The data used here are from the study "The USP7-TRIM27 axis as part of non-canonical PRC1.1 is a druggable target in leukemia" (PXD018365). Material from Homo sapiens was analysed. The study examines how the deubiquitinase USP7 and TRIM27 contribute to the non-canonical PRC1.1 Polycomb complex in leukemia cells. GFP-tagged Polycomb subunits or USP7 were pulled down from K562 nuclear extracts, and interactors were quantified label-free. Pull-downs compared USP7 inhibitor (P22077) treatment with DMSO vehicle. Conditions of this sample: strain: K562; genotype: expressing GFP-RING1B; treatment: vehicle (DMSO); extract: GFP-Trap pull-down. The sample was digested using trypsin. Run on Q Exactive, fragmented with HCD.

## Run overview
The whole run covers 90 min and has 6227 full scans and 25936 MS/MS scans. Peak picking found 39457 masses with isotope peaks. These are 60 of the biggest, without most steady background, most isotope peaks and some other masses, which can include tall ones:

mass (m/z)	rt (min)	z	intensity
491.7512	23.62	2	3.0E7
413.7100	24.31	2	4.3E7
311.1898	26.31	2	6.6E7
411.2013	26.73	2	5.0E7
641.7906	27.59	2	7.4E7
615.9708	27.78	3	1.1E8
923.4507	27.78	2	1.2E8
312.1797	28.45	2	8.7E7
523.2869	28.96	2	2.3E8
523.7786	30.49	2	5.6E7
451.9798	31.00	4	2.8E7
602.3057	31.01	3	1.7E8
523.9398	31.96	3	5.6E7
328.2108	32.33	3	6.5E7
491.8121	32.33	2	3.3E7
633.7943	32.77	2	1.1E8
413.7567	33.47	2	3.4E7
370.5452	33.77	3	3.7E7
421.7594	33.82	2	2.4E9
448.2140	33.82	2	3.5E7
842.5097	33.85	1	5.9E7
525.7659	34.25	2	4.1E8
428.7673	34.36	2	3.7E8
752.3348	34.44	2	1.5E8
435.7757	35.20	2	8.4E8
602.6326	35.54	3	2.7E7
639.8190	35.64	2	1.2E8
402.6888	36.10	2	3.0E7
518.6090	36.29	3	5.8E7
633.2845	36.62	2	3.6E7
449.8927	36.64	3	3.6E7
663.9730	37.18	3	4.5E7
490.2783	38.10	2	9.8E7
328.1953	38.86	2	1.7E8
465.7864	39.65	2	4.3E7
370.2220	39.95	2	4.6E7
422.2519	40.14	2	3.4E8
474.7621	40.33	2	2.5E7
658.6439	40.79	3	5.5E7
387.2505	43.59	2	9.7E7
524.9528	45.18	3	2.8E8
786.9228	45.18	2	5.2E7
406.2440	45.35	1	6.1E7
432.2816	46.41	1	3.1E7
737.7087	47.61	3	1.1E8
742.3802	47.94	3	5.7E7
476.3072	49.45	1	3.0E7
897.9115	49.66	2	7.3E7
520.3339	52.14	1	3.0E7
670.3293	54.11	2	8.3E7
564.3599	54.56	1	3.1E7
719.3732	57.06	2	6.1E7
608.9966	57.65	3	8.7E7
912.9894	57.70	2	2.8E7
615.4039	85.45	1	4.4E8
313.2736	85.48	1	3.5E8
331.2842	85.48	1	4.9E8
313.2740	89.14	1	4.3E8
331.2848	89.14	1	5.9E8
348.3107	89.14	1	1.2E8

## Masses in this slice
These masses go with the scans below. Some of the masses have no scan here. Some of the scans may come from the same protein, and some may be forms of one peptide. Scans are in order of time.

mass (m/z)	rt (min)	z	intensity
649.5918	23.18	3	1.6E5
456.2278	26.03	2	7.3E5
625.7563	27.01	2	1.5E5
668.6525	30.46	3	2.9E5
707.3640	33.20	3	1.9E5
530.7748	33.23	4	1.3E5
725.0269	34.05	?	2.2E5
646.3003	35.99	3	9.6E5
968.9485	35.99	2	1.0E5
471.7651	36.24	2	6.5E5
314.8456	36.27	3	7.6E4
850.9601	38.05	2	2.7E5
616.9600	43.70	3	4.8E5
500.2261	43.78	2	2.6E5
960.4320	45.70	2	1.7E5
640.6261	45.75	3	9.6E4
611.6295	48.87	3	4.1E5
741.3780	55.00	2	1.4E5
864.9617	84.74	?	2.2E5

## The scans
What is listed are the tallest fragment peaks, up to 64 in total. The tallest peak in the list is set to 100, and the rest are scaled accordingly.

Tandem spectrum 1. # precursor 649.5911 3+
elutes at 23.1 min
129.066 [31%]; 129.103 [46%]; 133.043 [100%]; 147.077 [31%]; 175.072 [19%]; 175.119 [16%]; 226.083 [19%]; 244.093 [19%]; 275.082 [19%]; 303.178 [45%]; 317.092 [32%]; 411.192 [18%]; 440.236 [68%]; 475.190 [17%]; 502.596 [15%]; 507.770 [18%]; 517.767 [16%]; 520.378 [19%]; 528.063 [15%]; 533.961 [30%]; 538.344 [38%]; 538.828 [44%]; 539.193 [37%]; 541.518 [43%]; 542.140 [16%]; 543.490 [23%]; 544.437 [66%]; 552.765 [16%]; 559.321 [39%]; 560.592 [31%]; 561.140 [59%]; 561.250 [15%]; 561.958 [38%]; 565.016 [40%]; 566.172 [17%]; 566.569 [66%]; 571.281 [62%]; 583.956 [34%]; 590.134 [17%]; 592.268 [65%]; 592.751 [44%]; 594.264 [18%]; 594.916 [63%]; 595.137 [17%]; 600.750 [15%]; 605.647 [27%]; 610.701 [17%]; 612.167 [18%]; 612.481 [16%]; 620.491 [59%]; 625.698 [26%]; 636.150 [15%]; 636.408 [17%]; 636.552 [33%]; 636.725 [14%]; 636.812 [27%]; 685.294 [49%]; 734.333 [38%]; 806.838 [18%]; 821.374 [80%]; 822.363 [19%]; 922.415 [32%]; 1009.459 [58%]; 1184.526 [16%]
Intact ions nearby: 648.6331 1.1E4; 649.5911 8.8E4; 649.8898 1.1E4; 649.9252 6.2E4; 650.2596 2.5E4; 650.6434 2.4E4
Assignment: SSC(+57.02)NEGESSSTSYMHQR, 99%
From: MAX gene-associated protein (MGA, Q8IWI9)
Assigned peaks: y1 +R at 175.119; y2 +Q at 303.178; y3 +H at 440.236; y4 +M at 571.281; y5 +Y at 734.333; y6 +S at 821.374; y6(2+) at 411.192; y7 +T at 922.415; y8 +S at 1009.459; y10(2+) +SS at 592.268; y12(2+) +GE at 685.294; y14(2+) +NE at 806.838; b2 +SS at 175.072; b3-18 at 317.092; a2 at 147.077; imm C(cam) at 133.043

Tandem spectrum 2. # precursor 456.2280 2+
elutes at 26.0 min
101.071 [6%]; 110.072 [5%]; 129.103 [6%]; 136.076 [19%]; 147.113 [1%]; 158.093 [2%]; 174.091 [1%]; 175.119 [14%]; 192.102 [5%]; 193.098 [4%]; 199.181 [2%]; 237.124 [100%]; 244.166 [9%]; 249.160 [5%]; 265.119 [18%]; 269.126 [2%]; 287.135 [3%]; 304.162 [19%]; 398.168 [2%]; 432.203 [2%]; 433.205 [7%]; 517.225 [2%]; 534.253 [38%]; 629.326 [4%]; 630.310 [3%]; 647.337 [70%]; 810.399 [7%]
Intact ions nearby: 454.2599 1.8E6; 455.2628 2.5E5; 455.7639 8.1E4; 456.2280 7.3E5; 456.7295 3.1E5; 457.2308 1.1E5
Assignment: TYITEER, 99%
From: MAX gene-associated protein (MGA, Q8IWI9)
Assigned peaks: y1 +R at 175.119; y2 +E at 304.162; y3 +E at 433.205; y4 +T at 534.253; y5 +I at 647.337; y6 +Y at 810.399; b2 +TY at 265.119; y1-17 at 158.093; y2-17 at 287.135; y4-17 at 517.225; y5-18 at 629.326; y5-17 at 630.310; a2 at 237.124; imm Y at 136.076

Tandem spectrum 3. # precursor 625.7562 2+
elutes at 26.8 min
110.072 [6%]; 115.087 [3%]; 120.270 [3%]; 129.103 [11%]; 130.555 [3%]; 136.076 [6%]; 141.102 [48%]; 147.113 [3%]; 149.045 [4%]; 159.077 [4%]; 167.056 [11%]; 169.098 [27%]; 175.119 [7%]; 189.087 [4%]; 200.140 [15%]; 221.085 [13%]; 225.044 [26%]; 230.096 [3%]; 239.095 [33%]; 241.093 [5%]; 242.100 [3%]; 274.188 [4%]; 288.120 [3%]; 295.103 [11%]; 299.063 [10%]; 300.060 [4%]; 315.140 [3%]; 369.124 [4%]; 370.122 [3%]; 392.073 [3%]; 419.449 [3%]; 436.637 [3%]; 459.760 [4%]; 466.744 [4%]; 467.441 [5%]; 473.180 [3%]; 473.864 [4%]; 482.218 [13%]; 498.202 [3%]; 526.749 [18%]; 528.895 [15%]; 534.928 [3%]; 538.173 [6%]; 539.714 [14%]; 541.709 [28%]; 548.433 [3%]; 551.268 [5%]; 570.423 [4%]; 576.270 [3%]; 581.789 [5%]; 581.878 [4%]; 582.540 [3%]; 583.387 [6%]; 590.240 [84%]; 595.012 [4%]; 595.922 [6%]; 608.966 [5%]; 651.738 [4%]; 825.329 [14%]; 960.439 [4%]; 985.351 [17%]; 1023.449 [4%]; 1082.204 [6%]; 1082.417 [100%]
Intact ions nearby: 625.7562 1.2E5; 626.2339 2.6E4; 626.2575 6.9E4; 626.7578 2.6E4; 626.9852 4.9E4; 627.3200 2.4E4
Assignment: APPC(+57.02)NNDFC(+57.02)R, 99%
From: MAX gene-associated protein (MGA, Q8IWI9)
Assigned peaks: y1 +R at 175.119; y3 +FC(+57.02) at 482.218; y6 +NND at 825.329; y7 +C(+57.02) at 985.351; y8 +P at 1082.417; y8(2+) at 541.709; y9(2+) +P at 590.240; b2 +AP at 169.098; a2 at 141.102

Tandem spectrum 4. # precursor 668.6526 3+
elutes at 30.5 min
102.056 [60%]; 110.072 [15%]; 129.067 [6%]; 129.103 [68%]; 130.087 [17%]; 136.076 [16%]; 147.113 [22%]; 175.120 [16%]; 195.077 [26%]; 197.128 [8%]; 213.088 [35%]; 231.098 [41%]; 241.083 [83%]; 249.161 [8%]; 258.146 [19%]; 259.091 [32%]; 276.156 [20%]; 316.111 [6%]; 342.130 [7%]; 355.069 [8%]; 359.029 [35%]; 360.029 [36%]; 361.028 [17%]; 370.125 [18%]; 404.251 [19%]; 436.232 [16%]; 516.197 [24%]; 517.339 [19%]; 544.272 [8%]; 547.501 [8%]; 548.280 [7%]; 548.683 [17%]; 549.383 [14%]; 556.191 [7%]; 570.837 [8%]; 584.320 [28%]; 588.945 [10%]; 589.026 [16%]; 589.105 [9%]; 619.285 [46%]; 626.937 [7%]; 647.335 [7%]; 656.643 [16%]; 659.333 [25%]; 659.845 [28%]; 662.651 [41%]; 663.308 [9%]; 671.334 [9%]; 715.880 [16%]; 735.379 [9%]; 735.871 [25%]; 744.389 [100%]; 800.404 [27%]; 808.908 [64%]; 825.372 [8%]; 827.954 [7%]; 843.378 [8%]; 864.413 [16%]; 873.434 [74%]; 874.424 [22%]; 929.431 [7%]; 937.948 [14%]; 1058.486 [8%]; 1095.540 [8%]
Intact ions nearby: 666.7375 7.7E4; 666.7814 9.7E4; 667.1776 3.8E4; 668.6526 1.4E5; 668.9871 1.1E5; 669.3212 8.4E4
Assignment: EEEEGIREEEEQLKEK, 99%
From: MAX gene-associated protein (MGA, Q8IWI9)
Assigned peaks: y1 +K at 147.113; y2 +E at 276.156; y3 +K at 404.251; y4 +L at 517.339; y10(2+) at 659.333; y11(2+) +I at 715.880; y12(2+) +G at 744.389; y13(2+) +E at 808.908; y14(2+) +E at 873.434; y15(2+) +E at 937.948; b2 +EE at 259.091; b7 at 843.378; b15(2+) at 929.431; y1-18 at 129.103; y1-17 at 130.087; y2-18 at 258.146; y12-18(2+) at 735.379; y12-17(2+) at 735.871; y13-17(2+) at 800.404; y14-18(2+) at 864.413; b2-18 at 241.083; b3-18 at 370.125; b5-18 at 556.191; b7-18 at 825.372; a1 at 102.056; a2 at 231.098; p-18(3+) at 662.651; EEG internal at 316.111; EEEQ internal at 516.197

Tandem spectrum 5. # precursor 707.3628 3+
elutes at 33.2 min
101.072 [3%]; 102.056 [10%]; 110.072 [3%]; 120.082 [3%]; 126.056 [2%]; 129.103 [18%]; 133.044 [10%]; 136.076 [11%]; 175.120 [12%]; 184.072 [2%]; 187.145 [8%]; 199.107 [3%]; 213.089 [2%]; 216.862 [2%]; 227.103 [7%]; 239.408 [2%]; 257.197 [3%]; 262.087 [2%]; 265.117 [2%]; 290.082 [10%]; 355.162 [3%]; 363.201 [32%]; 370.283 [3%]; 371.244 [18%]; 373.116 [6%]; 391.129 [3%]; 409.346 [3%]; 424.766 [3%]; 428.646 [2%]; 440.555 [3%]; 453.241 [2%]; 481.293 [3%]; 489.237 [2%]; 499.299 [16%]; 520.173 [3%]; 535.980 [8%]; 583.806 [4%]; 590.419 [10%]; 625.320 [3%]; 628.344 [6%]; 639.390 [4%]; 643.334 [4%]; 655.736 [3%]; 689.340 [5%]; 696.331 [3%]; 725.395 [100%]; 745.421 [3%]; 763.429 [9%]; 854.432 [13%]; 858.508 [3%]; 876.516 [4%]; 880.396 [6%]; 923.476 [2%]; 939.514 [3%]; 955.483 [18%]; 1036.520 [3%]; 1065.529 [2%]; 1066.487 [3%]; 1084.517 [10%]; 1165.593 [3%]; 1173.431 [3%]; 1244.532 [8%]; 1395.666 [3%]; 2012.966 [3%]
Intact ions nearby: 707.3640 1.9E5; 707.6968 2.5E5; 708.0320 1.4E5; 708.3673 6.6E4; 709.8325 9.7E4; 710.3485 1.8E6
Assignment: KKLEYTIC(+57.02)ETEPEQPVR, 99%
From: MAX gene-associated protein (MGA, Q8IWI9)
Assigned peaks: y1 +R at 175.120; y3 +PV at 371.244; y4 +Q at 499.299; y5 +E at 628.344; y6 +P at 725.395; y6(2+) at 363.201; y7 +E at 854.432; y8 +T at 955.483; y9 +E at 1084.517; b2 +KK at 257.197; b2(2+) at 129.103; b3 +L at 370.283; b6 +EYT at 763.429; b7 +I at 876.516; b9 +C(+57.02)E at 1165.593; b11 +TE at 1395.666; b6-18 at 745.421; b7-18 at 858.508; b10-17(2+) at 625.320; b11-18(2+) at 689.340; EP-28 internal at 199.107; EP internal at 227.103; C(+57.02)E-28 internal at 262.087; YT internal at 265.117; C(+57.02)E internal at 290.082; PEQ internal at 355.162; C(+57.02)ET-18 internal at 373.116; C(+57.02)ET internal at 391.129; C(+57.02)ETE internal at 520.173; imm Q at 101.072; imm E at 102.056; imm C(cam) at 133.044; imm Y at 136.076

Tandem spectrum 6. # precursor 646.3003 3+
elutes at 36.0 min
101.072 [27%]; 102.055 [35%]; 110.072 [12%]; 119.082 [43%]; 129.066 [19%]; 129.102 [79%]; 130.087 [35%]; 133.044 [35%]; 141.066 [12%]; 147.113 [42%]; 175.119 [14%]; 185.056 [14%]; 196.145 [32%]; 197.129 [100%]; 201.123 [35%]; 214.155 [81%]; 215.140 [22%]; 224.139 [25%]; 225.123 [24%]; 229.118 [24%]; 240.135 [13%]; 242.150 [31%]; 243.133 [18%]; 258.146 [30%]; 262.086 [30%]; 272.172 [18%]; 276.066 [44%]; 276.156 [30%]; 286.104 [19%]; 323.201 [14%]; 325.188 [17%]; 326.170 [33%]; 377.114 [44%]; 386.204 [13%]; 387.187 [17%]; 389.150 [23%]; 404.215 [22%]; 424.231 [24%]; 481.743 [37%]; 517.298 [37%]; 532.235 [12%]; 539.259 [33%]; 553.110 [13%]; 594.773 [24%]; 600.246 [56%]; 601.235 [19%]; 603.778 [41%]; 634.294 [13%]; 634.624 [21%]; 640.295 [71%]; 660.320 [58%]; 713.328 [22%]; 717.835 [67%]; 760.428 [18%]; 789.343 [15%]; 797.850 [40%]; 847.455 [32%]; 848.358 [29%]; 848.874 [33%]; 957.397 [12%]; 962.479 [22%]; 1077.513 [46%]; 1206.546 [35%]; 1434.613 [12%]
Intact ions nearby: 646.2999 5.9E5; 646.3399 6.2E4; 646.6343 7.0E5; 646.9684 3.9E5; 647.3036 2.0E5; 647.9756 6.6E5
Assignment: QLTC(+57.02)DLEDDSDKLQEK, 99%
From: MAX gene-associated protein (MGA, Q8IWI9)
Assigned peaks: y1 +K at 147.113; y2 +E at 276.156; y3 +Q at 404.215; y4 +L at 517.298; y5(2+) +K at 323.201; y6 +D at 760.428; y7 +S at 847.455; y7(2+) at 424.231; y8 +D at 962.479; y8(2+) at 481.743; y9 +D at 1077.513; y9(2+) at 539.259; y10 +E at 1206.546; y10(2+) at 603.778; y11(2+) +L at 660.320; y12(2+) +D at 717.835; y13(2+) +C(+57.02) at 797.850; y13(3+) at 532.235; b2 +QL at 242.150; y1-18 at 129.102; y1-17 at 130.087; y2-18 at 258.146; y3-18 at 386.204; y3-17 at 387.187; y10-18(2+) at 594.773; y13-17(2+) at 789.343; b2-18 at 224.139; b2-17 at 225.123; b3-18 at 325.188; b3-17 at 326.170; b5-18 at 600.246; b5-17 at 601.235; b6-18 at 713.328; b8-18 at 957.397; a1 at 101.072; a2 at 214.155; p-18(3+) at 640.295; LT-18 internal at 197.129; DL-28 internal at 201.123; LT internal at 215.140; DL internal at 229.118; LE internal at 243.133; TC(+57.02) internal at 262.086; C(+57.02)D internal at 276.066; TC(+57.02)D internal at 377.114; C(+57.02)DL internal at 389.150; imm E at 102.055; imm C(cam) at 133.044

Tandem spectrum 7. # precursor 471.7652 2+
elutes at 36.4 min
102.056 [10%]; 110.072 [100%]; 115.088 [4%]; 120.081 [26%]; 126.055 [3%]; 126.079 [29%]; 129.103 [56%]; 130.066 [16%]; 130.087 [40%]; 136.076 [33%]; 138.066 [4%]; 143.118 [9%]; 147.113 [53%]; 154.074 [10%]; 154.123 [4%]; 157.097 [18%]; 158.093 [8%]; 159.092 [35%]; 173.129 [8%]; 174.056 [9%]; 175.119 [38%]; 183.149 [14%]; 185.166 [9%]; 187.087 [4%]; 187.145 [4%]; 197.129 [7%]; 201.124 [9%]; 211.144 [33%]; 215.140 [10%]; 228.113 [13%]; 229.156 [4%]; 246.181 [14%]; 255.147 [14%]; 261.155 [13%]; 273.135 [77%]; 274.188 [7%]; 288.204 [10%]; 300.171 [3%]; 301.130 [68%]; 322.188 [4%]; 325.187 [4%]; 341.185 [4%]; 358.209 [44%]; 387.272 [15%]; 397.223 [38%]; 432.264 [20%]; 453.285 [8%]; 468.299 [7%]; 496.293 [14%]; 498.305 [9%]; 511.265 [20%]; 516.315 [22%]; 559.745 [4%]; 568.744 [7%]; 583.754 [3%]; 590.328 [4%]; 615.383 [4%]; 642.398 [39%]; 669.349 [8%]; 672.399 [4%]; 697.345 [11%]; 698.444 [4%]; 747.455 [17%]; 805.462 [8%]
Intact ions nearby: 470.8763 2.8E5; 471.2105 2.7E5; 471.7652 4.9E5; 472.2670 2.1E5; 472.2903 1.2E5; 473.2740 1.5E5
Assignment: HYPLWVK, 98%
From: MAX gene-associated protein (MGA, Q8IWI9)
Assigned peaks: y1 +K at 147.113; y2 +V at 246.181; y3 +W at 432.264; y5 +PL at 642.398; y6 +Y at 805.462; b2 +HY at 301.130; b4 +PL at 511.265; b5 +W at 697.345; y1-18 at 129.103; y1-17 at 130.087; y2-17 at 229.156; a2 at 273.135; a5 at 669.349; PL-28 internal at 183.149; PL internal at 211.144; LW internal at 300.171; PLW internal at 397.223; PLWV internal at 496.293; imm H at 110.072; imm Y at 136.076; imm W at 159.092

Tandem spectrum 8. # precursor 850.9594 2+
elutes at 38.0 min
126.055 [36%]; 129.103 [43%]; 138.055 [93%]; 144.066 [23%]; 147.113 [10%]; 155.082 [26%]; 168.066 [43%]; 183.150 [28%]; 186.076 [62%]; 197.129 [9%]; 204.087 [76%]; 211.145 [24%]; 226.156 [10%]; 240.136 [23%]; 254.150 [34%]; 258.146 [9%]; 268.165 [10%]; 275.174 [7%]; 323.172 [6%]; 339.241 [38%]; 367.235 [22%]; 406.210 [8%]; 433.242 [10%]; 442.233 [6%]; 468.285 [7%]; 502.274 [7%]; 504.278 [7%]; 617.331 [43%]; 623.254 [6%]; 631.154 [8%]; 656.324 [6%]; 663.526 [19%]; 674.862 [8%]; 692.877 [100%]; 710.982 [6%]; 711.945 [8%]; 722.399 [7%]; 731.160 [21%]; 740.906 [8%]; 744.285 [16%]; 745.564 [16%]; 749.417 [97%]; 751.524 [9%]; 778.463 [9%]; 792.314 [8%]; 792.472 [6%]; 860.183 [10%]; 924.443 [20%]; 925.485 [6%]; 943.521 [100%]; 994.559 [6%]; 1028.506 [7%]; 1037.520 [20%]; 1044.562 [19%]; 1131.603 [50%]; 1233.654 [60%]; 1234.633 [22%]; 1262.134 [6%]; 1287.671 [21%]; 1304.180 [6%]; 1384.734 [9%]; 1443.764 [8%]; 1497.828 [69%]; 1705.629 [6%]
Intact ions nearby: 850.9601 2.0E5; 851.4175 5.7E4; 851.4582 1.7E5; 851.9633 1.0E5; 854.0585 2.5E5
Assignment: IPGVSTPQTLAGTQK and O-linked sugar of composition HexNAc1 (+203.079 Da), position not fixed by the fragments, 90%
From: MAX gene-associated protein (MGA, Q8IWI9)
Assigned peaks: y1 +K at 147.113; y2 +Q at 275.174; y4 +GT at 433.242; y5 +A at 504.278; y9 at 943.521; y10 +T at 1044.562; y11 +S at 1131.603; y14 +PGV at 1384.734; y14(2+) at 692.877; b2 +IP at 211.145; b3 +G at 268.165; b4 +V at 367.235; b10 at 994.559; y1-18 at 129.103; y2-17 at 258.146; a2 at 183.150; a4 at 339.241; HexNAc fragment oxonium at 138.055; HexNAc fragment oxonium at 144.066; HexNAc-2H2O oxonium at 168.066; HexNAc-H2O oxonium at 186.076; HexNAc oxonium at 204.087; Y0(2+) at 749.417; Y0 at 1497.828; PG internal at 155.082; PGV internal at 254.150; PGVST internal at 442.233

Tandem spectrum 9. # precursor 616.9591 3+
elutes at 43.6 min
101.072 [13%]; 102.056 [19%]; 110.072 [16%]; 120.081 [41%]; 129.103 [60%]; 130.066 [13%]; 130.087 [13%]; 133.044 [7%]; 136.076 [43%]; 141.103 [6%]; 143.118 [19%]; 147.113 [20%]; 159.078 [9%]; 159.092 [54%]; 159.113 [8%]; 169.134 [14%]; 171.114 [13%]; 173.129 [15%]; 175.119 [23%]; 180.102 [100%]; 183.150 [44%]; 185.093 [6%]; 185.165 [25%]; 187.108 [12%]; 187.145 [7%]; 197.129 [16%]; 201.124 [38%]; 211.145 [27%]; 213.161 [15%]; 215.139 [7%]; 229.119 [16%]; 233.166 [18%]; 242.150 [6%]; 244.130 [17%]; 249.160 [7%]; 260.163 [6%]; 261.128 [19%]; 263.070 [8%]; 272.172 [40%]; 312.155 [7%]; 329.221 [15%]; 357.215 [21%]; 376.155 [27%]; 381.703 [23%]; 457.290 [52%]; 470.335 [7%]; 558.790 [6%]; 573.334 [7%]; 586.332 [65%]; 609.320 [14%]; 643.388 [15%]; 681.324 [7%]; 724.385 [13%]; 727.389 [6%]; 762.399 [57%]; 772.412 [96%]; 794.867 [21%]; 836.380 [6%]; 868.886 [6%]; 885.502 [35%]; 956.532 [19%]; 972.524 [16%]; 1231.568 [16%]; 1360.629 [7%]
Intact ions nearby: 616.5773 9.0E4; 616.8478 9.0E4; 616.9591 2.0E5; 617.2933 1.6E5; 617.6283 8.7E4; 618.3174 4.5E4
Assignment: LM(+15.99)DLEDC(+57.02)ALWEGKPR, 99%
From: MAX gene-associated protein (MGA, Q8IWI9)
Assigned peaks: y1 +R at 175.119; y2 +P at 272.172; y4 +GK at 457.290; y5 +E at 586.332; y6 +W at 772.412; y7 +L at 885.502; y8 +A at 956.532; y9(2+) +C(+57.02) at 558.790; y11 +ED at 1360.629; y13(2+) +DL at 794.867; b2 +LM(+15.99) at 261.128; b3 +D at 376.155; b2-64 at 197.129; b3-64 at 312.155; imm E at 102.056; imm C(cam) at 133.044; imm W at 159.092

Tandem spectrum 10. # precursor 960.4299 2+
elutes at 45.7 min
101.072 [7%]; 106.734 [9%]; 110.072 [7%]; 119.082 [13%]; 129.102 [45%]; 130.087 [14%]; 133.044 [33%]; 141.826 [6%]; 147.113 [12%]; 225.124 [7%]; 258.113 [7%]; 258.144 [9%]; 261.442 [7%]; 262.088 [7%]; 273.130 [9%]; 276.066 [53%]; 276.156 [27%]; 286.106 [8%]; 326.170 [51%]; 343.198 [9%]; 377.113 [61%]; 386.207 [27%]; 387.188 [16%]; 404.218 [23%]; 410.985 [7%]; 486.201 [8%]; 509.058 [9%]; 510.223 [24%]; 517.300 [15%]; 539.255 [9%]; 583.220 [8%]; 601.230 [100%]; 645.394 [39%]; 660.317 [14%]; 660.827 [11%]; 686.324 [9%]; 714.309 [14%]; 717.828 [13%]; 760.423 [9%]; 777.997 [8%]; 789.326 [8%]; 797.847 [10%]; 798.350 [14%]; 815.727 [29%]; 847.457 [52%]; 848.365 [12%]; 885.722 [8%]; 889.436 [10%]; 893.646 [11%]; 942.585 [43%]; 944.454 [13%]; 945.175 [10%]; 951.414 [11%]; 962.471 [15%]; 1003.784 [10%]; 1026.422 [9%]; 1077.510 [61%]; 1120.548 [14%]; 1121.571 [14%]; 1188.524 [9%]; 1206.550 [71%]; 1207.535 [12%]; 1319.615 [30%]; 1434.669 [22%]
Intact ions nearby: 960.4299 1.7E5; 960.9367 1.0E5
Compared with scan 6, this peptide measures about 17.03 Da lighter. The peaks in common include that scan's y7, y8, y9, y9(2+), y10, y11(2+), y12(2+) and y13(2+).
Assignment: (-17.03)-QLTC(+57.02)DLEDDSDKLQEK, 99%
From: MAX gene-associated protein (MGA, Q8IWI9)
Assigned peaks: y1 +K at 147.113; y2 +E at 276.156; y3 +Q at 404.218; y4 +L at 517.300; y5 +K at 645.394; y6 +D at 760.423; y7 +S at 847.457; y8 +D at 962.471; y9 +D at 1077.510; y9(2+) at 539.255; y10 +E at 1206.550; y11 +L at 1319.615; y11(2+) at 660.317; y12 +D at 1434.669; y12(2+) at 717.828; y13(2+) +C(+57.02) at 797.847; y14(2+) +T at 848.365; b2 +(-17.03)-QL at 225.124; b3 +T at 326.170; b4 +C(+57.02) at 486.201; b5 +D at 601.230; b6 +L at 714.309; y1-18 at 129.102; y1-17 at 130.087; y2-18 at 258.144; y3-18 at 386.207; y3-17 at 387.188; y8-18 at 944.454; y10-18 at 1188.524; y13-17(2+) at 789.326; b5-18 at 583.220; p-18(2+) at 951.414; TC(+57.02) internal at 262.088; C(+57.02)D internal at 276.066; TC(+57.02)D internal at 377.113; imm Q at 101.072; imm C(cam) at 133.044; y13(2+)+i at 798.350

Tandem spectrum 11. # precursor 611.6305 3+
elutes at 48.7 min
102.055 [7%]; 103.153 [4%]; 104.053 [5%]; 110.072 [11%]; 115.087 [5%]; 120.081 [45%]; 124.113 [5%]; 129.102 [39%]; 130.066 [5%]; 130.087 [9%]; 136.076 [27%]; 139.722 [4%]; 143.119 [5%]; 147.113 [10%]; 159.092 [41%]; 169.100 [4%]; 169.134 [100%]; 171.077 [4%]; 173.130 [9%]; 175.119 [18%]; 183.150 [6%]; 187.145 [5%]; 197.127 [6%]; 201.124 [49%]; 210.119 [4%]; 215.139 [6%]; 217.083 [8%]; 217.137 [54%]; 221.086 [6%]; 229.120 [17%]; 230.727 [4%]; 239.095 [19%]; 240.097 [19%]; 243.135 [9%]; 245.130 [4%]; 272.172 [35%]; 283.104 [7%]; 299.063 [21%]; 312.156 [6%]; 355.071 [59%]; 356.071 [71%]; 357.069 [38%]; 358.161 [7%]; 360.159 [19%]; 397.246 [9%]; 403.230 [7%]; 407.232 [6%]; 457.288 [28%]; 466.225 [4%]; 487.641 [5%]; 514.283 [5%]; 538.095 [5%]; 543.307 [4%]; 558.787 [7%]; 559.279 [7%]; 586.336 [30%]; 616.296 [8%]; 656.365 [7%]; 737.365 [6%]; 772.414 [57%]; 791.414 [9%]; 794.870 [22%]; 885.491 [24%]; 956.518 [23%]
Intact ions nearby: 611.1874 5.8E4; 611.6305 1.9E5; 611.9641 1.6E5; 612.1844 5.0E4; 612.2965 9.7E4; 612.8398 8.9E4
Against scan 9, the neutral mass is about 15.99 Da lighter. Shared peaks include scan 9's y2, y4, y5, y6, y7, y8, y9(2+) and y13(2+). Shifted by that mass: that scan's b3 to 360.159.
Assignment: LMDLEDC(+57.02)ALWEGKPR, 99%
From: MAX gene-associated protein (MGA, Q8IWI9)
Assigned peaks: y1 +R at 175.119; y2 +P at 272.172; y4 +GK at 457.288; y5 +E at 586.336; y6 +W at 772.414; y7 +L at 885.491; y8 +A at 956.518; y9(2+) +C(+57.02) at 558.787; y10(2+) +D at 616.296; y12(2+) +LE at 737.365; y13(2+) +D at 794.870; b2 +LM at 245.130; b3 +D at 360.159; a2 at 217.137; DLE internal at 358.161; imm E at 102.055; imm M at 104.053; imm W at 159.092

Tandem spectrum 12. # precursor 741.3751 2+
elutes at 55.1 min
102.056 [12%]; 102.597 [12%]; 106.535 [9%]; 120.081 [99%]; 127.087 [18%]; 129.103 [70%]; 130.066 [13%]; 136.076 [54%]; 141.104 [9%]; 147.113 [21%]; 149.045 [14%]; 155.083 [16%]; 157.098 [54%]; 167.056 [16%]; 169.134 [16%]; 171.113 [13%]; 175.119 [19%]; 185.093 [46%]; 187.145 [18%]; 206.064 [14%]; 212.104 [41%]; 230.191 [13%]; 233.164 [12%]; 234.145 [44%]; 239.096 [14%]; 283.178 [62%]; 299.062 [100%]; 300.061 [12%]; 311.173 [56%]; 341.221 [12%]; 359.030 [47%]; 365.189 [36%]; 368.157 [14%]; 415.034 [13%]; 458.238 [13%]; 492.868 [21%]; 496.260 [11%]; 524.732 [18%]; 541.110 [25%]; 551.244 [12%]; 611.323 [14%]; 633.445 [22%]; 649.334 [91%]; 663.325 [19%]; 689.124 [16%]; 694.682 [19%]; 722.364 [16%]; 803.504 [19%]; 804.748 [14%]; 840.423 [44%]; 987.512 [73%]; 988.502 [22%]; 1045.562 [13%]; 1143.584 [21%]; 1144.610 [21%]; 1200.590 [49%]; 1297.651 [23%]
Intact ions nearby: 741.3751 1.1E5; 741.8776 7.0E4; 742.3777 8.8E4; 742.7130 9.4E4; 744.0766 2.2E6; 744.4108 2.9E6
Assignment: PSPGGVFTQFVMSK, 99%
From: MAX gene-associated protein (MGA, Q8IWI9)
Assigned peaks: y1 +K at 147.113; y2 +S at 234.145; y3 +M at 365.189; y5 +FV at 611.323; y7 +TQ at 840.423; y8 +F at 987.512; y10 +GV at 1143.584; y11 +G at 1200.590; y12 +P at 1297.651; y12(2+) at 649.334; b2 +PS at 185.093; y1-18 at 129.103; y6-17 at 722.364; a2 at 157.098; PGG internal at 212.104; PGGV internal at 311.173; PGGVF internal at 458.238; imm F at 120.081

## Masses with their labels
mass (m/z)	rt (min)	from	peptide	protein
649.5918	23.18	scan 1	SSC(+57.02)NEGESSSTSYMHQR	MGA
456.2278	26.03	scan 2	TYITEER	MGA
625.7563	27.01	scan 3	APPC(+57.02)NNDFC(+57.02)R	MGA
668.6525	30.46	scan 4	EEEEGIREEEEQLKEK	MGA
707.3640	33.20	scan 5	KKLEYTIC(+57.02)ETEPEQPVR	MGA
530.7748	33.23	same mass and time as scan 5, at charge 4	KKLEYTIC(+57.02)ETEPEQPVR	MGA
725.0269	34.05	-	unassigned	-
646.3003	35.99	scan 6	QLTC(+57.02)DLEDDSDKLQEK	MGA
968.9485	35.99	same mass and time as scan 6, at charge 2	QLTC(+57.02)DLEDDSDKLQEK	MGA
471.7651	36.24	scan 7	HYPLWVK	MGA
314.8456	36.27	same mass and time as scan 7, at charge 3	HYPLWVK	MGA
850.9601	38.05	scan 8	IPGVSTPQTLAGTQK with O-linked sugar of composition HexNAc1 (+203.079 Da); the site is not settled	MGA
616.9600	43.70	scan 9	LM(+15.99)DLEDC(+57.02)ALWEGKPR	MGA
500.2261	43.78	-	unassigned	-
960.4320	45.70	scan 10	(-17.03)-QLTC(+57.02)DLEDDSDKLQEK	MGA
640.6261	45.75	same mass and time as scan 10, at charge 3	(-17.03)-QLTC(+57.02)DLEDDSDKLQEK	MGA
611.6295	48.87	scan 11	LMDLEDC(+57.02)ALWEGKPR	MGA
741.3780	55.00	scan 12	PSPGGVFTQFVMSK	MGA
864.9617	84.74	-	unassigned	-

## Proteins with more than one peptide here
- Scans 1, 2, 3, 4, 5, 6, 7, 8, 9, 10, 11 and 12: 10 peptides of MAX gene-associated protein (MGA, Q8IWI9). These scans cover residues 995-1016, 1044-1053, 1120-1135, 1139-1162, 1292-1307, 1311-1327, 1532-1545 and 1553-1567 of its 3065 residues.